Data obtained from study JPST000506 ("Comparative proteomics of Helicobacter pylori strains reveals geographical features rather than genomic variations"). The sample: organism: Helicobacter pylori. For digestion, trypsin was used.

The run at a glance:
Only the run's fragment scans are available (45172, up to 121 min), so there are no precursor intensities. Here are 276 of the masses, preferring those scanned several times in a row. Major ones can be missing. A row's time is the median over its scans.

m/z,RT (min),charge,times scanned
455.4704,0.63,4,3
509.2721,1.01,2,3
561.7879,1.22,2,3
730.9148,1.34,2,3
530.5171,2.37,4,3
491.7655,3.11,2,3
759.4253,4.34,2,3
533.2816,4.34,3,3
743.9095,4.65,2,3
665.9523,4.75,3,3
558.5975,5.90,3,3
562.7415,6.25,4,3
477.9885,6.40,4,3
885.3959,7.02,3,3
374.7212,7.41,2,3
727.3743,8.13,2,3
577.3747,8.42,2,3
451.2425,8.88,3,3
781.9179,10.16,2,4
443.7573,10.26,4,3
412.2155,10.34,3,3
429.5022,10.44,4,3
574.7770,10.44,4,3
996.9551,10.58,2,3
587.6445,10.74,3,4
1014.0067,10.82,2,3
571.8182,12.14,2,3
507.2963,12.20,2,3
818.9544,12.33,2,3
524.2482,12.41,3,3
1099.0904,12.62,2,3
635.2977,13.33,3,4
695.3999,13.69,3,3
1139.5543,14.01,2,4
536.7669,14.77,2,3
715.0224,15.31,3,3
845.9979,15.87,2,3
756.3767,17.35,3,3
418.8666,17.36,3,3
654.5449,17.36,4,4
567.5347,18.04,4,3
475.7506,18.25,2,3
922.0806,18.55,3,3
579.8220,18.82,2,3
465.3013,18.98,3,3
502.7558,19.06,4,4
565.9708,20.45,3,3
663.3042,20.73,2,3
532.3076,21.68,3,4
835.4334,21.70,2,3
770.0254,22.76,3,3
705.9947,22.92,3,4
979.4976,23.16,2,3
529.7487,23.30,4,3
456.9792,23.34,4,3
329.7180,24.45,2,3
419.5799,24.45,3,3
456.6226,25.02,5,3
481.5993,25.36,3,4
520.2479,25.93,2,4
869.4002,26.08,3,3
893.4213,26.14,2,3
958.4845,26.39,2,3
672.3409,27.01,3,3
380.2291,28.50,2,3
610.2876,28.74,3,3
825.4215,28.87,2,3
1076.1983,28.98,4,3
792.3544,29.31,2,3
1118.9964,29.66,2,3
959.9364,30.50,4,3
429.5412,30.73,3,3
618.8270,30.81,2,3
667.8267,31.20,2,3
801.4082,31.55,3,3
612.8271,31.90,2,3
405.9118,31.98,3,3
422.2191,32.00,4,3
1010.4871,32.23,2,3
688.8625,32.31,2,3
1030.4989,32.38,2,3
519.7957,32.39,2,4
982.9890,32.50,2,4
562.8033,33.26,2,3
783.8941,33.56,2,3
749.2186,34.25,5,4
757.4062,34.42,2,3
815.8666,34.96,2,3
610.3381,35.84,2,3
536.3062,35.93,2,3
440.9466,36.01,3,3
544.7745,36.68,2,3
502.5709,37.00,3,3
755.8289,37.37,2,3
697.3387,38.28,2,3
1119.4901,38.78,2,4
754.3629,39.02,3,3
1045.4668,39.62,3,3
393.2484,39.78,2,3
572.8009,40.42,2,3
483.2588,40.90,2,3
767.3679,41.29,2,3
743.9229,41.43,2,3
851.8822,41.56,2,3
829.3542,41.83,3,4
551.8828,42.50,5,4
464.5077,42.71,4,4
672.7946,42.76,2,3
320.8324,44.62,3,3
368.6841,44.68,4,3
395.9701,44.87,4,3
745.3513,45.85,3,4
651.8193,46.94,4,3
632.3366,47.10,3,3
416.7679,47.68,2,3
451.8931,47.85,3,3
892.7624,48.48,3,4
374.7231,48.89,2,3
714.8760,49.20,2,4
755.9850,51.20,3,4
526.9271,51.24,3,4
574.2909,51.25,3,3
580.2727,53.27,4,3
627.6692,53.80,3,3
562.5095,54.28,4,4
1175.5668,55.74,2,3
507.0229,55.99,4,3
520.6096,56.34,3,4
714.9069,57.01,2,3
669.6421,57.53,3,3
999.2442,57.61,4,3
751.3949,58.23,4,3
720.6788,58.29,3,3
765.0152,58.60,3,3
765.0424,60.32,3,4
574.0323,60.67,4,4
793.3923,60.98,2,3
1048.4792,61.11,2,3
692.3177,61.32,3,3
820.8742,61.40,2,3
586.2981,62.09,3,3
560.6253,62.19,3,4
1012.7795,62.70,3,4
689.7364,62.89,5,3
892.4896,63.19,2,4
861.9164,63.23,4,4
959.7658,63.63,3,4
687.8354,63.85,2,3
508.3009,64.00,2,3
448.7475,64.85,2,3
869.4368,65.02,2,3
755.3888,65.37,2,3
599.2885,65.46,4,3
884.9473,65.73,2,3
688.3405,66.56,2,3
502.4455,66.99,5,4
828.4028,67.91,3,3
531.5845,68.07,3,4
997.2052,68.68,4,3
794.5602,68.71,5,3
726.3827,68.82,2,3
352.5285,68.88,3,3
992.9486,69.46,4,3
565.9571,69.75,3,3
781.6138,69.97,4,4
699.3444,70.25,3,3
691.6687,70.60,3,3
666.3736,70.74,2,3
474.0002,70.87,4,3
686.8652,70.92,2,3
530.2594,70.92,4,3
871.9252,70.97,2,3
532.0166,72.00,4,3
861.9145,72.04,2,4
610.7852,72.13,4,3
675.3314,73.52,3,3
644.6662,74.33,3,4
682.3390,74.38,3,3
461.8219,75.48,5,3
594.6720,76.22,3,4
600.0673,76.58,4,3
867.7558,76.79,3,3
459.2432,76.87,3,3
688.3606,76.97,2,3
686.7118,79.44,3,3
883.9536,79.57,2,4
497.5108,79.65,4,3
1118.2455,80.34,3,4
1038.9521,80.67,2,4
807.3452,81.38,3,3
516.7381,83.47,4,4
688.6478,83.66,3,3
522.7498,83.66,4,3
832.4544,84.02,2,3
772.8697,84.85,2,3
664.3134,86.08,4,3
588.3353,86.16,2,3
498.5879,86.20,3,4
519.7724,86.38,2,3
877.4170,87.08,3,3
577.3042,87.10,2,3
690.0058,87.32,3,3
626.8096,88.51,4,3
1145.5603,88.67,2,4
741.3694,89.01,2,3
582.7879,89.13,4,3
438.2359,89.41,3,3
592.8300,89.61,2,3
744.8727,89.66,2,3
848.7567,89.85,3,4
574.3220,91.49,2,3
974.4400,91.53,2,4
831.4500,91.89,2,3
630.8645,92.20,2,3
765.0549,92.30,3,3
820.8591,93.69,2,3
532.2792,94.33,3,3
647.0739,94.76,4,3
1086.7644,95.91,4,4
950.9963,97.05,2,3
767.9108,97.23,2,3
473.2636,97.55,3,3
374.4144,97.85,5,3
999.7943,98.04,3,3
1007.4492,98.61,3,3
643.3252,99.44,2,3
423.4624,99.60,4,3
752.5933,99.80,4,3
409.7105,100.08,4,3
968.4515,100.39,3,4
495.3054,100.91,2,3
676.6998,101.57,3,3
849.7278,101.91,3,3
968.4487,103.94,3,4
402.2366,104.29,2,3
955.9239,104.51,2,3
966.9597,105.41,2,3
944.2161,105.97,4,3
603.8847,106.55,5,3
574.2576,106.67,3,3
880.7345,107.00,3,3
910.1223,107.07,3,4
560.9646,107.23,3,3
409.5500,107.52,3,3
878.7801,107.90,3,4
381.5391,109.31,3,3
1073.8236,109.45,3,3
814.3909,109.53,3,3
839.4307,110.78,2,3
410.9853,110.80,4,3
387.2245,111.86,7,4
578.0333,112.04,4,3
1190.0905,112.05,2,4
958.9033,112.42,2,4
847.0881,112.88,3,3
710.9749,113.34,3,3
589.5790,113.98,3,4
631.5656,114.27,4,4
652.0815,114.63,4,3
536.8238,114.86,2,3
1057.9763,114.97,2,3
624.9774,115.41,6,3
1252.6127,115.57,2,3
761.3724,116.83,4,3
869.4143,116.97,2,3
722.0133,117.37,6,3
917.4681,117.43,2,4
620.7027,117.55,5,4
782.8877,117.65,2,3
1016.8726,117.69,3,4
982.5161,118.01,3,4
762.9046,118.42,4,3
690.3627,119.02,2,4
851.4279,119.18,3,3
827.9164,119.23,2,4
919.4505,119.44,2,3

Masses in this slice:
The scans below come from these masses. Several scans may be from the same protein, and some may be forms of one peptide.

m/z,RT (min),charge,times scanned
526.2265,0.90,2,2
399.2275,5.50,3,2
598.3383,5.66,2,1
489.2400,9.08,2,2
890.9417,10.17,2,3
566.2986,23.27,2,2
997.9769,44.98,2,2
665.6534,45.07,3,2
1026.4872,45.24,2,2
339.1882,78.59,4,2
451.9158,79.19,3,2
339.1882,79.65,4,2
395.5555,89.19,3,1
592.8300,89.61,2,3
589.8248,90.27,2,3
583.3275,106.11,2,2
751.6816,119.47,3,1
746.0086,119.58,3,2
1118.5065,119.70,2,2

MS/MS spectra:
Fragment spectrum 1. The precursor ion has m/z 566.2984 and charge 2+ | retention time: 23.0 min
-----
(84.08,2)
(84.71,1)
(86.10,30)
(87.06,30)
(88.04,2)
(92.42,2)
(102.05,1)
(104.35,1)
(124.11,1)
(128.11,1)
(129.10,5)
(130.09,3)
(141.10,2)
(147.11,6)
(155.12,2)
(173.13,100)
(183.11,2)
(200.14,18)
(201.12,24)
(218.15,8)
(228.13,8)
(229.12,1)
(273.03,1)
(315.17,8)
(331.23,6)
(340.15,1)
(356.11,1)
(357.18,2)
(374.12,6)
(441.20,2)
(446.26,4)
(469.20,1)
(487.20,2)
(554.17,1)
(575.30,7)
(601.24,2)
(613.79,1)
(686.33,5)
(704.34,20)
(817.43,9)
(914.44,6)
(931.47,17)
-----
First choice: SLNIEEDIAK
Est. probability: 99%
Protein: C4-type zinc ribbon domain-containing protein (HGK51_04675, A0ABD7CCL2)
Fragment assignments: 173.13 a(2); 86.10 imm(L/I); 87.06 imm(N); 201.12 b(2); 704.34 y(6); 200.14 y(2)-H2O; 931.47 y(8); 817.43 y(7); 218.15 y(2); 228.13 internal LN; 315.17 b(3); 575.30 y(5); 331.23 y(3); 147.11 y(1); 914.44 b(8); 374.12 internal EED; 129.10 y(1)-H2O; 686.33 b(6); 446.26 y(4); 130.09 y(1)-NH3; 357.18 internal NIE; 88.04 imm(D); 84.08 imm(K-NH3); 183.11 b(2)-H2O; 487.20 internal IEED; 229.12 internal DI; 102.05 imm(E); 356.11 internal EED-H2O

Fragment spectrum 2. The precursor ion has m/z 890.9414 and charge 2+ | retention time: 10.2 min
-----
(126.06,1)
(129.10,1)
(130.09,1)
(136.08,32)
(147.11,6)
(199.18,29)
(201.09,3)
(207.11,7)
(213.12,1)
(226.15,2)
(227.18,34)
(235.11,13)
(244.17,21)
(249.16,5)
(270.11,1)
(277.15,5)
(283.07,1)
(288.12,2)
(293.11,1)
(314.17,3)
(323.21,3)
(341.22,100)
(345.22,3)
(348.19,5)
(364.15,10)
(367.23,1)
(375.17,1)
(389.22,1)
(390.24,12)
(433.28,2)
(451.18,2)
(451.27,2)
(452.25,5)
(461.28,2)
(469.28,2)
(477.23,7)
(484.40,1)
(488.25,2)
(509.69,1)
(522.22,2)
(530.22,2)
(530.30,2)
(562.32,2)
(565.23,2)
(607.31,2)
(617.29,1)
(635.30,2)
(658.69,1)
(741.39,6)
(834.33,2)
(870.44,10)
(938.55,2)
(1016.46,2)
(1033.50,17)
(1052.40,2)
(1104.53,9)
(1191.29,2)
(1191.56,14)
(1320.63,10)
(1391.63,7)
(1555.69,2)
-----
First choice: ILYAEGAYENSTQPPK
Est. probability: 99%
Protein: a variant or close relative of C4-type zinc ribbon domain-containing protein (HGK51_04675, A0ABD7CCL2)
Fragment assignments: 341.22 y(3); 227.18 b(2); 136.08 imm(Y); 199.18 a(2); 244.17 y(2); 1191.56 y(11); 235.11 internal YA; 390.24 b(3); 1320.63 y(12); 364.15 internal YAE; 207.11 internal YA-CO; 1391.63 y(13); 477.23 internal LYAE; 147.11 y(1); 452.25 y(4)-NH3; 277.15 internal LY; 249.16 internal LY-CO; 348.19 internal LYA; 323.21 y(3)-H2O; 201.09 internal AE; 461.28 b(4); 451.27 y(4)-H2O; 226.15 y(2)-H2O; 469.28 y(4); 433.28 a(4); 130.09 y(1)-NH3; 293.11 internal YE; 129.10 y(1)-H2O

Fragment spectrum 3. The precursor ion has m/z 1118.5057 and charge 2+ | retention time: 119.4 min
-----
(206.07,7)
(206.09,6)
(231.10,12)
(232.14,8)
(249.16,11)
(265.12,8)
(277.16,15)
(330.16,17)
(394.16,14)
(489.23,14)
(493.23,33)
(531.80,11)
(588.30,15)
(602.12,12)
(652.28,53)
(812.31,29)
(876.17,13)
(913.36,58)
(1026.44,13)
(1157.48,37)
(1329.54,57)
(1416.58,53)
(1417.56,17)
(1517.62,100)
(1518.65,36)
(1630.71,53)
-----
First choice: IYTEVLTSGDMITC(cam)PYC(cam)GR
Est. probability: 99%
Protein: C4-type zinc ribbon domain-containing protein (HGK51_04675, A0ABD7CCL2)
Fragment assignments: 1517.62 y(13); 913.36 y(7); 1329.54 y(11); 1630.71 y(14); 1416.58 y(12); 652.28 y(5); 1157.48 y(9); 493.23 internal YTEV; 812.31 y(6); 330.16 internal TEV; 277.16 b(2); 588.30 b(5)-H2O; 489.23 b(4)-H2O; 1026.44 y(8); 231.10 internal TE; 249.16 a(2); 232.14 y(2); 265.12 internal YT

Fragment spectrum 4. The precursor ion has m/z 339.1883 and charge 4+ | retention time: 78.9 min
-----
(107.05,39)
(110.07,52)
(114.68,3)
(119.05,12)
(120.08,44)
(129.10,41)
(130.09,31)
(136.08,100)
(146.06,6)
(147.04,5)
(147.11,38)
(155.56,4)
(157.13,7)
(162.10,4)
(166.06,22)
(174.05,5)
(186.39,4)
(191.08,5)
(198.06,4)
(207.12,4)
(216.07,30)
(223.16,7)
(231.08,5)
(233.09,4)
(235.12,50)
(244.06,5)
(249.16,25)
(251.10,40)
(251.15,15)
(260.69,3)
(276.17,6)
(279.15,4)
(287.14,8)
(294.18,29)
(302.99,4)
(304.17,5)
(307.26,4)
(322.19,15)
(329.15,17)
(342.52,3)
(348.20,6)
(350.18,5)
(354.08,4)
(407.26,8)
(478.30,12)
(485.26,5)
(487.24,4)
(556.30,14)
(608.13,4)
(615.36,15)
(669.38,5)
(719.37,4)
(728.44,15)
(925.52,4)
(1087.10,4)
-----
First choice: DYLPHIHAIFK
Est. probability: 99%
Protein: ADP-glyceromanno-heptose 6-epimerase (rfaD, A0A518YFL0)
Fragment assignments: 136.08 imm(Y); 110.07 imm(H); 235.12 internal PH; 120.08 imm(F); 129.10 y(1)-H2O; 251.10 a(2); 147.11 y(1); 130.09 y(1)-NH3; 294.18 y(2); 728.44 y(6); 251.15 internal HI; 322.19 internal IHA; 615.36 y(5); 556.30 internal PHIHA; 478.30 y(4); 407.26 y(3); 223.16 internal HI-CO; 348.20 internal LPH; 276.17 y(2)-H2O; 669.38 internal PHIHAI; 485.26 internal PHIH; 207.12 internal PH-CO

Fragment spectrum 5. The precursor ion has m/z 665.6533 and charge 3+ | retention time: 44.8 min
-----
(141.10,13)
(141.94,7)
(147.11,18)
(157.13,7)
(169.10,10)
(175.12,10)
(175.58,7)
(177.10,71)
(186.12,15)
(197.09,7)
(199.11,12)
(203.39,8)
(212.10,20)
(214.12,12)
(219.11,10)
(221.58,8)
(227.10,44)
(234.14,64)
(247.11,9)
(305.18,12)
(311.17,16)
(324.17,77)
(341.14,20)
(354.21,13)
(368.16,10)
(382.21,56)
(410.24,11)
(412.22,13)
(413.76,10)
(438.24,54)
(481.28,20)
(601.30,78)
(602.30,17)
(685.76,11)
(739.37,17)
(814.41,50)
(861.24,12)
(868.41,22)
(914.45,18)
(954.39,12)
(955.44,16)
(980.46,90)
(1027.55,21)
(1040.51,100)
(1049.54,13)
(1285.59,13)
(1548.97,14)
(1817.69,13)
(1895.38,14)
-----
First choice: APNVVGSNESPENVYGFSK
Est. probability: 99%
Protein: ADP-glyceromanno-heptose 6-epimerase (rfaD, A0A518YFL0)
Fragment assignments: 1040.51 y(9); 601.30 y(5); 234.14 y(2); 382.21 b(4); 438.24 y(4); 814.41 y(7); 227.10 internal PE; 868.41 b(9); 212.10 internal PN; 341.14 internal PEN; 481.28 b(5); 147.11 y(1); 739.37 b(8); 311.17 internal PNV; 186.12 internal NV-CO; 141.10 a(2); 354.21 a(4); 199.11 internal PE-CO; 214.12 internal NV; 410.24 internal PNVV; 169.10 b(2)

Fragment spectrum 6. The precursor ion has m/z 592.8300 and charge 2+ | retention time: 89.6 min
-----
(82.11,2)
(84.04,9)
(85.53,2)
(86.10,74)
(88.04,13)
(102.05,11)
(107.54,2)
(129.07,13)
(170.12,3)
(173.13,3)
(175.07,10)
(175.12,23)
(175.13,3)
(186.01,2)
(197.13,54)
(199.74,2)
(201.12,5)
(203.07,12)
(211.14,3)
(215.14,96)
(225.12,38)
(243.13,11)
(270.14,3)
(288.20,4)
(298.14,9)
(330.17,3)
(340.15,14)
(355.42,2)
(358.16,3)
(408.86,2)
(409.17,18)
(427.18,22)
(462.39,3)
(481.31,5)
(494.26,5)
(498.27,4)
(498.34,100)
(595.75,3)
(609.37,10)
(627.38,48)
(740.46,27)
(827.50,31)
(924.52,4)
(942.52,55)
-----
First choice: EIDSLEPLIR
Est. probability: 99%
Protein: C4-type zinc ribbon domain-containing protein (HGK51_04675, A0ABD7CCL2)
Fragment assignments: 498.34 y(4); 215.14 a(2); 86.10 imm(L/I); 942.52 y(8); 627.38 y(5); 225.12 b(2)-H2O; 827.50 y(7); 740.46 y(6); 175.12 y(1); 427.18 b(4)-H2O; 340.15 b(3)-H2O; 88.04 imm(D); 203.07 internal DS; 102.05 a(1); 243.13 b(2); 609.37 y(5)-H2O; 175.07 internal DS-CO; 84.04 imm(E-H2O); 481.31 y(4)-NH3; 201.12 internal SL; 924.52 y(8)-H2O; 288.20 y(2); 358.16 b(3); 211.14 internal PL; 173.13 internal SL-CO; 330.17 a(3)

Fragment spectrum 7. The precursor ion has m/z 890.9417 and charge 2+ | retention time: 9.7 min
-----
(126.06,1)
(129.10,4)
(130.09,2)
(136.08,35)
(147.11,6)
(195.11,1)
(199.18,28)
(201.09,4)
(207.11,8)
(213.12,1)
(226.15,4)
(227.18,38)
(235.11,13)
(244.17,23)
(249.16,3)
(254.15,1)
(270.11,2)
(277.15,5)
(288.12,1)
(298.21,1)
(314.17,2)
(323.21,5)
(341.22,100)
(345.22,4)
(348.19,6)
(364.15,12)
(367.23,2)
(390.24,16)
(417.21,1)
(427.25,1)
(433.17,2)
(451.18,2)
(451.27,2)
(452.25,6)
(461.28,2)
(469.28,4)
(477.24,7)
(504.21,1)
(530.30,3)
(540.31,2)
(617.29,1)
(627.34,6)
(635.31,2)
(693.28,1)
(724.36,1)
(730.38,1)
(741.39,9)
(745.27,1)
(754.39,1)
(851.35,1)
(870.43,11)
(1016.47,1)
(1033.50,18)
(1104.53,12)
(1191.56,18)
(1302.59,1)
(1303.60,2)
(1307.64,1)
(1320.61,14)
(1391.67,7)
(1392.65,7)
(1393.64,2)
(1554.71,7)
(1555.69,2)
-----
Same precursor as scan 2. Shared peaks include scan 2's b(3), b(4), y(1), y(2), y(3), y(4), y(11) and y(12).
First choice: ILYAEGAYENSTQPPK
Est. probability: 99%
Protein: a variant or close relative of C4-type zinc ribbon domain-containing protein (HGK51_04675, A0ABD7CCL2)
Fragment assignments: 341.22 y(3); 227.18 b(2); 136.08 imm(Y); 199.18 a(2); 244.17 y(2); 1191.56 y(11); 390.24 b(3); 1320.61 y(12); 235.11 internal YA; 364.15 internal YAE; 207.11 internal YA-CO; 1554.71 y(14); 477.24 internal LYAE; 147.11 y(1); 452.25 y(4)-NH3; 348.19 internal LYA; 277.15 internal LY; 323.21 y(3)-H2O; 226.15 y(2)-H2O; 129.10 y(1)-H2O; 469.28 y(4); 201.09 internal AE; 249.16 internal LY-CO; 1303.60 y(12)-H2O M+1; 461.28 b(4); 451.27 y(4)-H2O; 130.09 y(1)-NH3; 1302.59 y(12)-H2O; 195.11 internal PP

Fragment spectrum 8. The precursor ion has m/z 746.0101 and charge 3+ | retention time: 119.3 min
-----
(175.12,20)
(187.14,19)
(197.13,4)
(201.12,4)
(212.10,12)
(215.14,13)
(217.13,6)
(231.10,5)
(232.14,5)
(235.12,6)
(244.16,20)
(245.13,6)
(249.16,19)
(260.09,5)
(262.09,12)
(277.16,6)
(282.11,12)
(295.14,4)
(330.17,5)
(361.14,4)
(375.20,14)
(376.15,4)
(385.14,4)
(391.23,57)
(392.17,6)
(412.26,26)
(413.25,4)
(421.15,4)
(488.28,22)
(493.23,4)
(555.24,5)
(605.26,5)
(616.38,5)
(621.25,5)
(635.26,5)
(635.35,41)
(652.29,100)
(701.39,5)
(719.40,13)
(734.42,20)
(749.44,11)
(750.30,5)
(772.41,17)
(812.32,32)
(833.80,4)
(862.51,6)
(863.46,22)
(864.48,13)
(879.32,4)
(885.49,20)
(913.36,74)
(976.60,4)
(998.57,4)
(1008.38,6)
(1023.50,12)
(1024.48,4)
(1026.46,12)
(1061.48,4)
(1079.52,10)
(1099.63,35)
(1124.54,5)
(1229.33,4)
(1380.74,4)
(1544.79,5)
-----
Same neutral mass as scan 3, at another charge and at about the same time. Recurring here: that scan's b(2), y(2), y(5), y(6), y(7) and y(8).
First choice: IYTEVLTSGDMITC(cam)PYC(cam)GR
Est. probability: 99%
Protein: C4-type zinc ribbon domain-containing protein (HGK51_04675, A0ABD7CCL2)
Fragment assignments: 652.29 y(5); 913.36 y(7); 812.32 y(6); 175.12 y(1); 249.16 a(2); 719.40 b(6); 1026.46 y(8); 1079.52 b(10); 392.17 y(3); 277.16 b(2); 330.17 internal TEV; 260.09 internal SGD; 232.14 y(2); 701.39 b(6)-H2O; 635.26 y(5)-NH3; 555.24 y(4); 493.23 internal YTEV; 361.14 internal TSGD; 421.15 internal C(cam)PY

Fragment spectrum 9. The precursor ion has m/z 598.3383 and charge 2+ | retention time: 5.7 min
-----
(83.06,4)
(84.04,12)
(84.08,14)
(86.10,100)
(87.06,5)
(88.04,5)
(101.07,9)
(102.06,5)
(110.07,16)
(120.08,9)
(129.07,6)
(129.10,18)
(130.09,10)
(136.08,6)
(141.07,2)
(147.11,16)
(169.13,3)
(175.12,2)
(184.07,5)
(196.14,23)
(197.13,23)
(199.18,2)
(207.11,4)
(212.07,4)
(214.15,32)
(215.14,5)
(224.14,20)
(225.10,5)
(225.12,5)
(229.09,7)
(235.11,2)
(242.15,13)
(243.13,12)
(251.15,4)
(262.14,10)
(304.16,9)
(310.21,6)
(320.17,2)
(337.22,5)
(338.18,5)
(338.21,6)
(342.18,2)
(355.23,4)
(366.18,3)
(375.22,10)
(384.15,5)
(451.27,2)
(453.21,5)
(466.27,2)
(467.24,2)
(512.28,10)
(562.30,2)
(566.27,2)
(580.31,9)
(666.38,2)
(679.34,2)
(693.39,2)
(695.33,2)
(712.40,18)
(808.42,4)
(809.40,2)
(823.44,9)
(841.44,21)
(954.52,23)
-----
First choice: QLIEISHLDK
Est. probability: 99%
Protein: C4-type zinc ribbon domain-containing protein (HGK51_04675, A0ABD7CCL2)
Fragment assignments: 86.10 imm(L/I); 214.15 a(2); 954.52 y(8); 841.44 y(7); 224.14 b(2)-H2O; 129.10 y(1)-H2O; 712.40 y(6); 110.07 imm(H); 147.11 y(1); 84.08 imm(K-NH3); 242.15 b(2); 243.13 internal IE; 84.04 imm(E-H2O); 375.22 y(3); 512.28 y(4); 262.14 y(2); 130.09 y(1)-NH3; 823.44 y(7)-H2O; 101.07 a(1); 338.21 b(3)-NH3; 225.12 b(2)-NH3; 102.06 imm(E); 338.18 internal ISH; 337.22 b(3)-H2O; 215.14 internal IE-CO; 453.21 internal SHLD; 225.10 internal SH; 88.04 imm(D); 355.23 b(3); 251.15 internal HL; 366.18 internal HLD; 466.27 b(4)-H2O; 666.38 b(6)-H2O; 320.17 internal ISH-H2O; 451.27 internal ISHL

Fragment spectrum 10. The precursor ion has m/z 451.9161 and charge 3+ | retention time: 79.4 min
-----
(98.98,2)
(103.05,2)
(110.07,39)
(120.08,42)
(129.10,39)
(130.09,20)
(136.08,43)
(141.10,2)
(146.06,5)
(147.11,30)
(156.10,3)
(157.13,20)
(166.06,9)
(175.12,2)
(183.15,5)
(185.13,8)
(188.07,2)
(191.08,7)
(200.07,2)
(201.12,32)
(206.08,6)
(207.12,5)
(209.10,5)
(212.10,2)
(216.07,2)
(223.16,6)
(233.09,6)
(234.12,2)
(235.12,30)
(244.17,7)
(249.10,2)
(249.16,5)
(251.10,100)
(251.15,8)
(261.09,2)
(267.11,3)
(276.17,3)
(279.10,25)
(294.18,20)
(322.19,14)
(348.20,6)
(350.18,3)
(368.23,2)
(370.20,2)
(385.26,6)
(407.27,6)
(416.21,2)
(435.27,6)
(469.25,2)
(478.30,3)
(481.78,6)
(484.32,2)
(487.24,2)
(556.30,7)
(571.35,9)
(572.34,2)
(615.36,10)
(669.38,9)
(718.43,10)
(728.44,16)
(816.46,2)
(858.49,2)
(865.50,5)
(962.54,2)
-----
The same neutral mass as scan 4, in a different charge state. Shared peaks include that scan's y(1), y(2), y(3), y(4), y(5) and y(6).
First choice: DYLPHIHAIFK
Est. probability: 99%
Protein: ADP-glyceromanno-heptose 6-epimerase (rfaD, A0A518YFL0)
Fragment assignments: 251.10 a(2); 136.08 imm(Y); 120.08 imm(F); 129.10 y(1)-H2O; 110.07 imm(H); 147.11 y(1); 235.12 internal PH; 279.10 b(2); 157.13 internal AI-CO; 294.18 y(2); 130.09 y(1)-NH3; 728.44 y(6); 322.19 internal IHA; 615.36 y(5); 669.38 internal PHIHAI; 251.15 internal HI; 185.13 internal AI; 556.30 internal PHIHA; 435.27 internal IHAI; 223.16 internal HI-CO; 348.20 internal LPH; 481.78 y(8)++; 407.27 y(3); 209.10 internal HA; 865.50 y(7); 207.12 internal PH-CO; 478.30 y(4); 276.17 y(2)-H2O; 370.20 b(6)++; 469.25 internal HAIF; 261.09 b(2)-H2O

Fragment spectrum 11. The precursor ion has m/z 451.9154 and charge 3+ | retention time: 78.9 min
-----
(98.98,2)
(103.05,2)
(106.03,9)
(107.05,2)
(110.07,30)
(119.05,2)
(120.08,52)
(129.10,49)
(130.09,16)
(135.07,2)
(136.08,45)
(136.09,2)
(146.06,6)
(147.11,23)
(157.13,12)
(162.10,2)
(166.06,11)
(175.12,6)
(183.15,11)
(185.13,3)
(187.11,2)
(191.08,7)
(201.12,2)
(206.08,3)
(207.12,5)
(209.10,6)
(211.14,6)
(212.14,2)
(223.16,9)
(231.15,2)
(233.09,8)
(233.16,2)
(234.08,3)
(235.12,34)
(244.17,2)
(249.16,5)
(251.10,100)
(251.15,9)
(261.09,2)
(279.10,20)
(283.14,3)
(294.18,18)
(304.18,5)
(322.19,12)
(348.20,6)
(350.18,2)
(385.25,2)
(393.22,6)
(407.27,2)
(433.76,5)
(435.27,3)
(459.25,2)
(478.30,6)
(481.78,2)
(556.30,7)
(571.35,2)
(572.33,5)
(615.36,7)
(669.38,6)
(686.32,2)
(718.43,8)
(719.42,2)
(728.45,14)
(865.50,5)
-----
The same neutral mass as scan 4, in a different charge state and at about the same time. The peaks in common include that scan's y(1), y(2), y(3), y(4), y(5) and y(6).
First choice: DYLPHIHAIFK
Est. probability: 99%
Protein: ADP-glyceromanno-heptose 6-epimerase (rfaD, A0A518YFL0)
Fragment assignments: 251.10 a(2); 120.08 imm(F); 129.10 y(1)-H2O; 136.08 imm(Y); 235.12 internal PH; 110.07 imm(H); 147.11 y(1); 279.10 b(2); 294.18 y(2); 130.09 y(1)-NH3; 728.45 y(6); 322.19 internal IHA; 157.13 internal AI-CO; 183.15 internal LP-CO; 251.15 internal HI; 223.16 internal HI-CO; 615.36 y(5); 556.30 internal PHIHA; 478.30 y(4); 348.20 internal LPH; 209.10 internal HA; 211.14 internal LP; 669.38 internal PHIHAI; 865.50 y(7); 207.12 internal PH-CO; 435.27 internal IHAI; 185.13 internal AI; 407.27 y(3); 261.09 b(2)-H2O; 481.78 y(8)++; 459.25 internal HIHA

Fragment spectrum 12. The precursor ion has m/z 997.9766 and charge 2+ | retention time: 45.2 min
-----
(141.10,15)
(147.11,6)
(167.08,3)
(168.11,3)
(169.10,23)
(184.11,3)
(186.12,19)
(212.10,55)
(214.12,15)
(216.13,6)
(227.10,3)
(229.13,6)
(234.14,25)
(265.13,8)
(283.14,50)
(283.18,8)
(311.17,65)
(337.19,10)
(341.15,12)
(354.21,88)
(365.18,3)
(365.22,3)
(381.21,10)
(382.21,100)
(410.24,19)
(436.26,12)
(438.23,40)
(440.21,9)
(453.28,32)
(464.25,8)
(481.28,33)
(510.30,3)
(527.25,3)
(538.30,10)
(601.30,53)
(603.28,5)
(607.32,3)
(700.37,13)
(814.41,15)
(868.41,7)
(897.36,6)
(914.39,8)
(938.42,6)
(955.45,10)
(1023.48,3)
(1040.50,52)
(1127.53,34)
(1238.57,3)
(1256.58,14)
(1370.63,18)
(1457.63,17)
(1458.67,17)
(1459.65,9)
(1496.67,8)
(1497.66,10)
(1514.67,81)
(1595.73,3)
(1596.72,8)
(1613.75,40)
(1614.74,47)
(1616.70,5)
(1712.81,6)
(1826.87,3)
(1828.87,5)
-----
Same neutral mass as scan 5, in a different charge state and at about the same time. The peaks in common include that scan's b(5), b(9), y(1), y(2), y(4), y(5), y(7) and y(9).
First choice: APNVVGSNESPENVYGFSK
Est. probability: 99%
Protein: ADP-glyceromanno-heptose 6-epimerase (rfaD, A0A518YFL0)
Fragment assignments: 382.21 b(4); 354.21 a(4); 1514.67 y(14); 311.17 internal PNV; 212.10 internal PN; 601.30 y(5); 1040.50 y(9); 283.14 b(3); 1614.74 b(16); 438.23 y(4); 1613.75 y(15); 1127.53 y(10); 481.28 b(5); 453.28 a(5); 234.14 y(2); 169.10 b(2); 186.12 internal NV-CO; 410.24 internal PNVV; 1370.63 y(12); 1457.63 y(13); 214.12 internal NV; 141.10 a(2); 814.41 y(7); 1256.58 y(11); 700.37 y(6); 341.15 internal PEN; 955.45 b(10); 381.21 y(3); 1497.66 y(14)-NH3; 538.30 b(6); 440.21 internal PENV; 1596.72 b(16)-H2O; 1496.67 y(14)-H2O; 464.25 b(5)-NH3; 265.13 b(3)-H2O; 868.41 b(9); 216.13 y(2)-H2O; 938.42 b(10)-NH3; 147.11 y(1); 1712.81 y(16); 603.28 internal PENVY; 1238.57 y(11)-H2O; 1023.48 y(9)-NH3; 510.30 a(6); 184.11 internal PN-CO; 607.32 b(7)-H2O; 1595.73 y(15)-H2O; 1826.87 y(17); 227.10 internal PE; 365.18 b(4)-NH3

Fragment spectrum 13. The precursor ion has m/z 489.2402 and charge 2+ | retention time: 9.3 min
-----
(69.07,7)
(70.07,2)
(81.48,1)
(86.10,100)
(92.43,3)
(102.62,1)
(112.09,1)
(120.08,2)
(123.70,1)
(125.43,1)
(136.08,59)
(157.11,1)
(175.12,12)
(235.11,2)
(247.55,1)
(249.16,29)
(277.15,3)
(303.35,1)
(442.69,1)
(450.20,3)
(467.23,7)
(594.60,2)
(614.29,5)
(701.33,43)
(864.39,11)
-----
First choice: IYSFYER
Est. probability: 99%
Protein: C4-type zinc ribbon domain-containing protein (HGK51_04675, A0ABD7CCL2)
Fragment assignments: 86.10 imm(L/I); 136.08 imm(Y); 701.33 y(5); 249.16 a(2); 175.12 y(1); 864.39 y(6); 467.23 y(3); 614.29 y(4); 450.20 y(3)-NH3; 277.15 b(2); 235.11 internal SF; 120.08 imm(F); 157.11 y(1)-H2O; 112.09 imm(R-NH3)

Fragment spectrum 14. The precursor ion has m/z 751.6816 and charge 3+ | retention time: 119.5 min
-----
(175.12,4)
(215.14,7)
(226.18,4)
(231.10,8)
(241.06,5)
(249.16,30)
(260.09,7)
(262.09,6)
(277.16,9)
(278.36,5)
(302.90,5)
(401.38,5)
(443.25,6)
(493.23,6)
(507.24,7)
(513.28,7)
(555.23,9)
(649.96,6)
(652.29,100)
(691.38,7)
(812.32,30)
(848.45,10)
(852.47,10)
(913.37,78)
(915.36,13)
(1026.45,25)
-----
First choice: IYTEVLTSGDM(ox)ITC(cam)PYC(cam)GR picked at isotope +1
Est. probability: 90%
Protein: C4-type zinc ribbon domain-containing protein (HGK51_04675, A0ABD7CCL2)
Fragment assignments: 652.29 y(5); 913.37 y(7); 812.32 y(6); 249.16 a(2); 1026.45 y(8); 277.16 b(2); 555.23 y(4); 231.10 internal TE; 260.09 internal SGD; 215.14 internal LT; 507.24 b(4); 443.25 internal TEVL; 262.09 internal TC(cam); 175.12 y(1)

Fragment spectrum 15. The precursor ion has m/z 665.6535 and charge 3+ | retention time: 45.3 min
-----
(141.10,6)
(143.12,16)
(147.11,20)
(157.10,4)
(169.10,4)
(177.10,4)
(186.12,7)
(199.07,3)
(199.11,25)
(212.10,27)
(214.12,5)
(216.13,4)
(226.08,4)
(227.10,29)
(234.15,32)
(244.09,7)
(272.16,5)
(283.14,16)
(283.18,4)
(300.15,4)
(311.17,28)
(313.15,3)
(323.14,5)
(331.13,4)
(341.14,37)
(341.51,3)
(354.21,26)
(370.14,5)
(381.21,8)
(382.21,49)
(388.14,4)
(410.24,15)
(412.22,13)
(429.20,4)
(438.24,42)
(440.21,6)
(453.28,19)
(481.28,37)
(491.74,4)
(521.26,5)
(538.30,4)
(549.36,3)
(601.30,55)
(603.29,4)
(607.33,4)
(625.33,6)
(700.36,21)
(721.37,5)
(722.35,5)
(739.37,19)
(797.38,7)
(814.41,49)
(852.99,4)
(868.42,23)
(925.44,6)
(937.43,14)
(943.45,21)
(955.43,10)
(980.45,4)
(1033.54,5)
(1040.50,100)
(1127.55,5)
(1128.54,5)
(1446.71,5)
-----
Same neutral mass as scan 12, at another charge and at about the same time. Recurring here: that scan's y(2), y(3), y(4), y(5), y(6), y(7), y(9) and y(10).
First choice: APNVVGSNESPENVYGFSK
Est. probability: 99%
Protein: ADP-glyceromanno-heptose 6-epimerase (rfaD, A0A518YFL0)
Fragment assignments: 1040.50 y(9); 601.30 y(5); 814.41 y(7); 382.21 b(4); 438.24 y(4); 481.28 b(5); 341.14 internal PEN; 234.15 y(2); 227.10 internal PE; 311.17 internal PNV; 212.10 internal PN; 354.21 a(4); 199.11 internal PE-CO; 868.42 b(9); 943.45 y(8); 700.36 y(6); 147.11 y(1); 739.37 b(8); 453.28 a(5); 283.14 b(3); 410.24 internal PNVV; 937.43 b(10)-H2O; 381.21 y(3); 244.09 internal NE; 186.12 internal NV-CO; 797.38 y(7)-NH3; 925.44 y(8)-H2O; 141.10 a(2); 440.21 internal PENV; 625.33 b(7); 214.12 internal NV; 1127.55 y(10); 722.35 b(8)-NH3; 721.37 b(8)-H2O; 323.14 internal PEN-H2O; 226.08 internal NE-H2O; 388.14 internal GSNE; 157.10 internal VG; 169.10 b(2); 216.13 y(2)-H2O; 607.33 b(7)-H2O; 538.30 b(6); 331.13 internal SNE

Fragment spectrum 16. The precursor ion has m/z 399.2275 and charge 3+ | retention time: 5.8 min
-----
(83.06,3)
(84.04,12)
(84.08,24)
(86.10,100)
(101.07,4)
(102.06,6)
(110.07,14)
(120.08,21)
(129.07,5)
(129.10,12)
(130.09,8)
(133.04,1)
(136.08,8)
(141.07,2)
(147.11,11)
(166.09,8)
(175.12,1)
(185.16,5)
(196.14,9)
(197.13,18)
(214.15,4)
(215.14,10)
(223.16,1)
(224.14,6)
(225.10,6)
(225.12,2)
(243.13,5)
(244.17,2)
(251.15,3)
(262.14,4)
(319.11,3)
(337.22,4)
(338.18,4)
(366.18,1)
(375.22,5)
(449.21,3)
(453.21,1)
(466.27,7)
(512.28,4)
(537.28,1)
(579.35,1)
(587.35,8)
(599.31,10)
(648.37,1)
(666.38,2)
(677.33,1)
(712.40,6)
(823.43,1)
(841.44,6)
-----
The same neutral mass as scan 9, in a different charge state and at about the same time. Recurring here: that scan's y(1), y(2), y(3), y(4), y(6) and y(7).
First choice: QLIEISHLDK
Est. probability: 99%
Protein: C4-type zinc ribbon domain-containing protein (HGK51_04675, A0ABD7CCL2)
Fragment assignments: 86.10 imm(L/I); 84.08 imm(K-NH3); 110.07 imm(H); 84.04 imm(E-H2O); 129.10 y(1)-H2O; 147.11 y(1); 215.14 internal IE-CO; 599.31 y(5); 130.09 y(1)-NH3; 466.27 b(4)-H2O; 224.14 b(2)-H2O; 712.40 y(6); 841.44 y(7); 102.06 imm(E); 225.10 internal SH; 243.13 internal IE; 375.22 y(3); 512.28 y(4); 337.22 b(3)-H2O; 101.07 a(1); 338.18 internal ISH; 262.14 y(2); 214.15 a(2); 251.15 internal HL; 666.38 b(6)-H2O; 225.12 b(2)-NH3; 579.35 b(5)-H2O; 823.43 y(7)-H2O; 453.21 internal SHLD; 366.18 internal HLD; 223.16 internal HL-CO

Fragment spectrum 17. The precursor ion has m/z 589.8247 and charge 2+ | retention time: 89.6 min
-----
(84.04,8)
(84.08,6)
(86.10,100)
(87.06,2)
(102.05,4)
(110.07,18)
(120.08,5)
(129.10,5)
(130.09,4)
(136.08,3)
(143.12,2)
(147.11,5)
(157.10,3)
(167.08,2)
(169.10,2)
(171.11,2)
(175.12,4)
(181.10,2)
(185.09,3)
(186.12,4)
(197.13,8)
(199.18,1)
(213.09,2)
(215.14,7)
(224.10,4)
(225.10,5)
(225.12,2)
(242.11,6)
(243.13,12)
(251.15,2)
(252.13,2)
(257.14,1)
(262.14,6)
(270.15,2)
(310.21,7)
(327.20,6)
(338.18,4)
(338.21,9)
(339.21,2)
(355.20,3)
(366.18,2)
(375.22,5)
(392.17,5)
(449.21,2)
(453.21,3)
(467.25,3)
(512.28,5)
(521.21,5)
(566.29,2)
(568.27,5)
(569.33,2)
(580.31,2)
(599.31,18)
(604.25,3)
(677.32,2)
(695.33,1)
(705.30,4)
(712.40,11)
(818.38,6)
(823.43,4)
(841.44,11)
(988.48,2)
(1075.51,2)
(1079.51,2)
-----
Relative to scan 16, this peptide measures about 17.03 Da lighter. Recurring here: that scan's y(1), y(2), y(3), y(4), y(5), y(6) and y(7).
First choice: (pyro)-QLIEISHLDK
Est. probability: 99%
Protein: C4-type zinc ribbon domain-containing protein (HGK51_04675, A0ABD7CCL2)
Fragment assignments: 86.10 imm(L/I); 110.07 imm(H); 599.31 y(5); 243.13 internal IE; 712.40 y(6); 841.44 y(7); 84.04 a(1); 197.13 a(2); 215.14 internal IE-CO; 310.21 a(3); 262.14 y(2); 84.08 imm(K-NH3); 225.10 internal SH; 375.22 y(3); 147.11 y(1); 129.10 y(1)-H2O; 512.28 y(4); 823.43 y(7)-H2O; 130.09 y(1)-NH3; 102.05 imm(E); 453.21 internal SHLD; 467.25 b(4); 366.18 internal HLD; 251.15 internal HL; 225.12 b(2)

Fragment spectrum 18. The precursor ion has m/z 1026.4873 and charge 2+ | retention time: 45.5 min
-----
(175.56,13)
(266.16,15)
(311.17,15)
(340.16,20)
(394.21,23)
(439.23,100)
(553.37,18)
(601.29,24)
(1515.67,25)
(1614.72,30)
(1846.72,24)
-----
First choice: (cam)-APNVVGSNESPENVYGFSK
Est. probability: 40%
Protein: ADP-glyceromanno-heptose 6-epimerase (rfaD, A0A518YFL0), if the peptide is right
Fragment assignments: 439.23 b(4); 1614.72 b(15); 601.29 y(5); 340.16 b(3); 311.17 internal PNV

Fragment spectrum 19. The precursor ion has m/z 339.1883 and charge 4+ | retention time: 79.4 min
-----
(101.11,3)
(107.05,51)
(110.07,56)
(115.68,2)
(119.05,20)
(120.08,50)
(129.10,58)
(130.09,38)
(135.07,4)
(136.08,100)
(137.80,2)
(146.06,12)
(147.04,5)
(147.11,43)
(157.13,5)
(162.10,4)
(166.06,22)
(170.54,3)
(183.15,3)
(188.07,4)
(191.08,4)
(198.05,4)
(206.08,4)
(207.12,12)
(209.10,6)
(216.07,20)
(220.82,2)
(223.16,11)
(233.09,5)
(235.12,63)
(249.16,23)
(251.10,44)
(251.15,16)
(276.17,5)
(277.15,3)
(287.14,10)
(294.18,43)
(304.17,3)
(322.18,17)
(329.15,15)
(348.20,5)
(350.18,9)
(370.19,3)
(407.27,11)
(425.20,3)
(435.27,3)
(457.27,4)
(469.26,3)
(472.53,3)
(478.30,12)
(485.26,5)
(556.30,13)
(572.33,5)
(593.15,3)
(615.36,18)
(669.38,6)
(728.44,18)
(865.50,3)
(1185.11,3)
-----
The same precursor as scan 4. The peaks in common include scan 4's y(1), y(2), y(3), y(4), y(5) and y(6).
First choice: DYLPHIHAIFK
Est. probability: 99%
Protein: ADP-glyceromanno-heptose 6-epimerase (rfaD, A0A518YFL0)
Fragment assignments: 136.08 imm(Y); 235.12 internal PH; 129.10 y(1)-H2O; 110.07 imm(H); 120.08 imm(F); 251.10 a(2); 294.18 y(2); 147.11 y(1); 130.09 y(1)-NH3; 728.44 y(6); 615.36 y(5); 322.18 internal IHA; 251.15 internal HI; 556.30 internal PHIHA; 207.12 internal PH-CO; 478.30 y(4); 223.16 internal HI-CO; 407.27 y(3); 209.10 internal HA; 669.38 internal PHIHAI; 276.17 y(2)-H2O; 348.20 internal LPH; 485.26 internal PHIH; 435.27 internal IHAI; 370.19 b(6)++; 865.50 y(7); 469.26 internal HAIF; 277.15 y(2)-NH3; 101.11 imm(K)

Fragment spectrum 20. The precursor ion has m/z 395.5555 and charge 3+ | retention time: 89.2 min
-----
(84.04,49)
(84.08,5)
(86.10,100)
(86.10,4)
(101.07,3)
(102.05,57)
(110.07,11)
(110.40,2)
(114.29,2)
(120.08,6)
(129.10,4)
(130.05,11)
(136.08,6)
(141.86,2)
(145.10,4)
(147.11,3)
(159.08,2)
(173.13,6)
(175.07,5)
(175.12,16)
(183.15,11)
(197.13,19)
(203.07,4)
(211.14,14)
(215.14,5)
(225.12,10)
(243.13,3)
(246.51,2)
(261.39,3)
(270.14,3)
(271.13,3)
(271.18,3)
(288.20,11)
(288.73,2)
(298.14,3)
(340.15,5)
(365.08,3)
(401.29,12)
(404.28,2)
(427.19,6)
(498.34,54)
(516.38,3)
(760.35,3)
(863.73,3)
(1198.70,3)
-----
Same neutral mass as scan 6, in a different charge state and at about the same time. The peaks in common include that scan's b(2), y(1), y(2) and y(4).
First choice: EIDSLEPLIR
Est. probability: 99%
Protein: C4-type zinc ribbon domain-containing protein (HGK51_04675, A0ABD7CCL2)
Fragment assignments: 86.10 imm(L/I); 102.05 a(1); 498.34 y(4); 84.04 imm(E-H2O); 175.12 y(1); 211.14 internal PL; 401.29 y(3); 288.20 y(2); 183.15 internal PL-CO; 225.12 b(2)-H2O; 427.19 b(4)-H2O; 215.14 a(2); 340.15 b(3)-H2O; 175.07 internal DS-CO; 203.07 internal DS; 243.13 b(2); 271.18 y(2)-NH3

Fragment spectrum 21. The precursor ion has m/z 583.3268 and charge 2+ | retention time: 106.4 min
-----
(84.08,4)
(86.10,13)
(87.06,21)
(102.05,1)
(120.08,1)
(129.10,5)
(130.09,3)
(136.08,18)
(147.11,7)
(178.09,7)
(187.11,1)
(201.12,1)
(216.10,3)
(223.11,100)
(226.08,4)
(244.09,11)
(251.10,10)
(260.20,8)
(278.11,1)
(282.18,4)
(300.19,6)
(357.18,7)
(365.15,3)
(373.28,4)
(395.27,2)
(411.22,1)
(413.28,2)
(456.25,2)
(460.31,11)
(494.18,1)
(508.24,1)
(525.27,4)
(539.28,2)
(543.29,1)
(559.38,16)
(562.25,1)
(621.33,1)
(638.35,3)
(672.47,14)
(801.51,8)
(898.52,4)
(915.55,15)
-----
First choice: SYNEIVSILK
Est. probability: 99%
Protein: ADP-glyceromanno-heptose 6-epimerase (rfaD, A0A518YFL0)
Fragment assignments: 223.11 a(2); 87.06 imm(N); 136.08 imm(Y); 559.38 y(5); 915.55 y(8); 672.47 y(6); 86.10 imm(L/I); 244.09 internal NE; 460.31 y(4); 251.10 b(2); 801.51 y(7); 260.20 y(2); 147.11 y(1); 357.18 internal NEI; 300.19 internal IVS; 129.10 y(1)-H2O; 226.08 internal NE-H2O; 282.18 internal IVS-H2O; 898.52 y(8)-NH3; 373.28 y(3); 84.08 imm(K-NH3); 130.09 y(1)-NH3; 216.10 internal NE-CO; 365.15 b(3); 413.28 internal IVSI; 456.25 internal NEIV; 201.12 internal SI; 494.18 b(4); 278.11 internal YN; 187.11 internal VS; 102.05 imm(E)

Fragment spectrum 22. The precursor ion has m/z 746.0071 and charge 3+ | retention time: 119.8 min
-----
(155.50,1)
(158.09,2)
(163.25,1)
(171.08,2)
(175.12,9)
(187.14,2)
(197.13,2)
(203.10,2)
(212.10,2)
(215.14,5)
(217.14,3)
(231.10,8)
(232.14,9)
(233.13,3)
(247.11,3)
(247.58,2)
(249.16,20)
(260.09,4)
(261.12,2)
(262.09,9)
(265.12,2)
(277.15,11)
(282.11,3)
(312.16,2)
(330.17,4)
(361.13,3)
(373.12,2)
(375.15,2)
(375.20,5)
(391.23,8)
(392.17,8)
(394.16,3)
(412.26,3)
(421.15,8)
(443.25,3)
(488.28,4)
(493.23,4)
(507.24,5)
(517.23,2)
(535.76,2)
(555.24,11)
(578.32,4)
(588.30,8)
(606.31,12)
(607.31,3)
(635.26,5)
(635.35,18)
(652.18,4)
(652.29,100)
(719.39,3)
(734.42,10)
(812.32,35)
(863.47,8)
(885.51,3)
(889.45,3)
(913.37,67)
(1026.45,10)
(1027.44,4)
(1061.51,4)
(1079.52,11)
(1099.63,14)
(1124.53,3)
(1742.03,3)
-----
Same neutral mass as scan 3, at another charge and at about the same time. Recurring here: scan 3's b(2), y(2), y(5), y(6), y(7) and y(8).
First choice: IYTEVLTSGDMITC(cam)PYC(cam)GR
Est. probability: 99%
Protein: C4-type zinc ribbon domain-containing protein (HGK51_04675, A0ABD7CCL2)
Fragment assignments: 652.29 y(5); 913.37 y(7); 812.32 y(6); 249.16 a(2); 606.31 b(5); 1079.52 b(10); 555.24 y(4); 277.15 b(2); 1026.45 y(8); 175.12 y(1); 232.14 y(2); 262.09 internal TC(cam); 231.10 internal TE; 421.15 internal C(cam)PY; 392.17 y(3); 588.30 b(5)-H2O; 635.26 y(5)-NH3; 215.14 internal LT; 507.24 b(4); 260.09 internal SGD; 493.23 internal YTEV; 1061.51 b(10)-H2O; 330.17 internal TEV; 578.32 a(5); 233.13 internal PY-CO; 443.25 internal TEVL; 394.16 internal YTE; 247.11 internal YT-H2O; 719.39 b(6); 361.13 internal TSGD; 187.14 internal LT-CO; 197.13 internal LT-H2O; 203.10 internal TE-CO; 261.12 internal PY; 265.12 internal YT; 158.09 y(1)-NH3

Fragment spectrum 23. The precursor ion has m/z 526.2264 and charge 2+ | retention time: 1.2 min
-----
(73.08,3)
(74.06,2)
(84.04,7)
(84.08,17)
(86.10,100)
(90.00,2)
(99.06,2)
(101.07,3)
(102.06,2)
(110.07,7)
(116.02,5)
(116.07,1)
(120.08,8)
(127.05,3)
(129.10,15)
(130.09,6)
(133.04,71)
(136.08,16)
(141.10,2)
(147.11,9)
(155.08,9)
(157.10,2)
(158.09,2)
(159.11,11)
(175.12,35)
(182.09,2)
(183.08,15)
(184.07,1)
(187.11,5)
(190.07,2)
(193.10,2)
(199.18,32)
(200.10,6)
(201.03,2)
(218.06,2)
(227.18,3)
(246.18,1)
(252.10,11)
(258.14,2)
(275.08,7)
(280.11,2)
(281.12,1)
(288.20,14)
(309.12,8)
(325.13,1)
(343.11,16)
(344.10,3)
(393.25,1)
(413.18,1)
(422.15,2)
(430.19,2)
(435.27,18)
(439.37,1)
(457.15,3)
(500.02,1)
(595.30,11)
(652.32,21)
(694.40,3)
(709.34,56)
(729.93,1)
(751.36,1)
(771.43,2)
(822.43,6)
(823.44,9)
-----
First choice: (pyro)-QAC(cam)GGC(cam)FIR
Est. probability: 99%
Protein: C4-type zinc ribbon domain-containing protein (HGK51_04675, A0ABD7CCL2)
Fragment assignments: 86.10 imm(L/I); 133.04 imm(C(cam)); 709.34 y(6); 175.12 y(1); 652.32 y(5); 435.27 y(3); 343.11 b(3); 183.08 b(2); 288.20 y(2); 595.30 y(4); 155.08 a(2); 120.08 imm(F); 275.08 internal C(cam)GG; 84.04 a(1); 101.07 imm(Q); 457.15 b(5); 218.06 internal C(cam)G; 190.07 internal C(cam)G-CO; 422.15 internal GGC(cam)F; 158.09 y(1)-NH3

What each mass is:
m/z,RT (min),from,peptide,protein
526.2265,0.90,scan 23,(pyro)-QAC(cam)GGC(cam)FIR,C4-type zinc ribbon domain-containing protein (A0ABD7CCL2)
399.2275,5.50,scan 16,QLIEISHLDK,C4-type zinc ribbon domain-containing protein (A0ABD7CCL2)
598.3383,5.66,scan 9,QLIEISHLDK,C4-type zinc ribbon domain-containing protein (A0ABD7CCL2)
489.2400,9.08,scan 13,IYSFYER,C4-type zinc ribbon domain-containing protein (A0ABD7CCL2)
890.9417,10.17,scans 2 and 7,ILYAEGAYENSTQPPK,a variant or close relative of C4-type zinc ribbon domain-containing protein (A0ABD7CCL2)
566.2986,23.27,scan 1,SLNIEEDIAK,C4-type zinc ribbon domain-containing protein (A0ABD7CCL2)
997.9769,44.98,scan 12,APNVVGSNESPENVYGFSK,rfaD
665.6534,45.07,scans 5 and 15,APNVVGSNESPENVYGFSK,rfaD
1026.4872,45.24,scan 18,(cam)-APNVVGSNESPENVYGFSK (only a guess),"rfaD, if the peptide is right"
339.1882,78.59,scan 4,DYLPHIHAIFK,rfaD
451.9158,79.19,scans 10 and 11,DYLPHIHAIFK,rfaD
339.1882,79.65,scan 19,DYLPHIHAIFK,rfaD
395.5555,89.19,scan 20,EIDSLEPLIR,C4-type zinc ribbon domain-containing protein (A0ABD7CCL2)
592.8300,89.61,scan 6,EIDSLEPLIR,C4-type zinc ribbon domain-containing protein (A0ABD7CCL2)
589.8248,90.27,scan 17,(pyro)-QLIEISHLDK,C4-type zinc ribbon domain-containing protein (A0ABD7CCL2)
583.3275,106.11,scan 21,SYNEIVSILK,rfaD
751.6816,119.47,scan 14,IYTEVLTSGDM(ox)ITC(cam)PYC(cam)GR picked at isotope +1,C4-type zinc ribbon domain-containing protein (A0ABD7CCL2)
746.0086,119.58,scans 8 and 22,IYTEVLTSGDMITC(cam)PYC(cam)GR,C4-type zinc ribbon domain-containing protein (A0ABD7CCL2)
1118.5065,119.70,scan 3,IYTEVLTSGDMITC(cam)PYC(cam)GR,C4-type zinc ribbon domain-containing protein (A0ABD7CCL2)

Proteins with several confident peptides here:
- Scans 1, 2, 3, 6, 7, 8, 9, 13, 14, 16, 17, 20, 22 and 23: 7 peptides of C4-type zinc ribbon domain-containing protein (HGK51_04675, A0ABD7CCL2) or of its close relatives.
- Scans 4, 5, 10, 11, 12, 15, 19 and 21: 3 peptides of ADP-glyceromanno-heptose 6-epimerase (rfaD, A0A518YFL0). These scans cover residues 147-165, 260-269 and 316-326 of its 330 residues. Scan 18 may belong here too.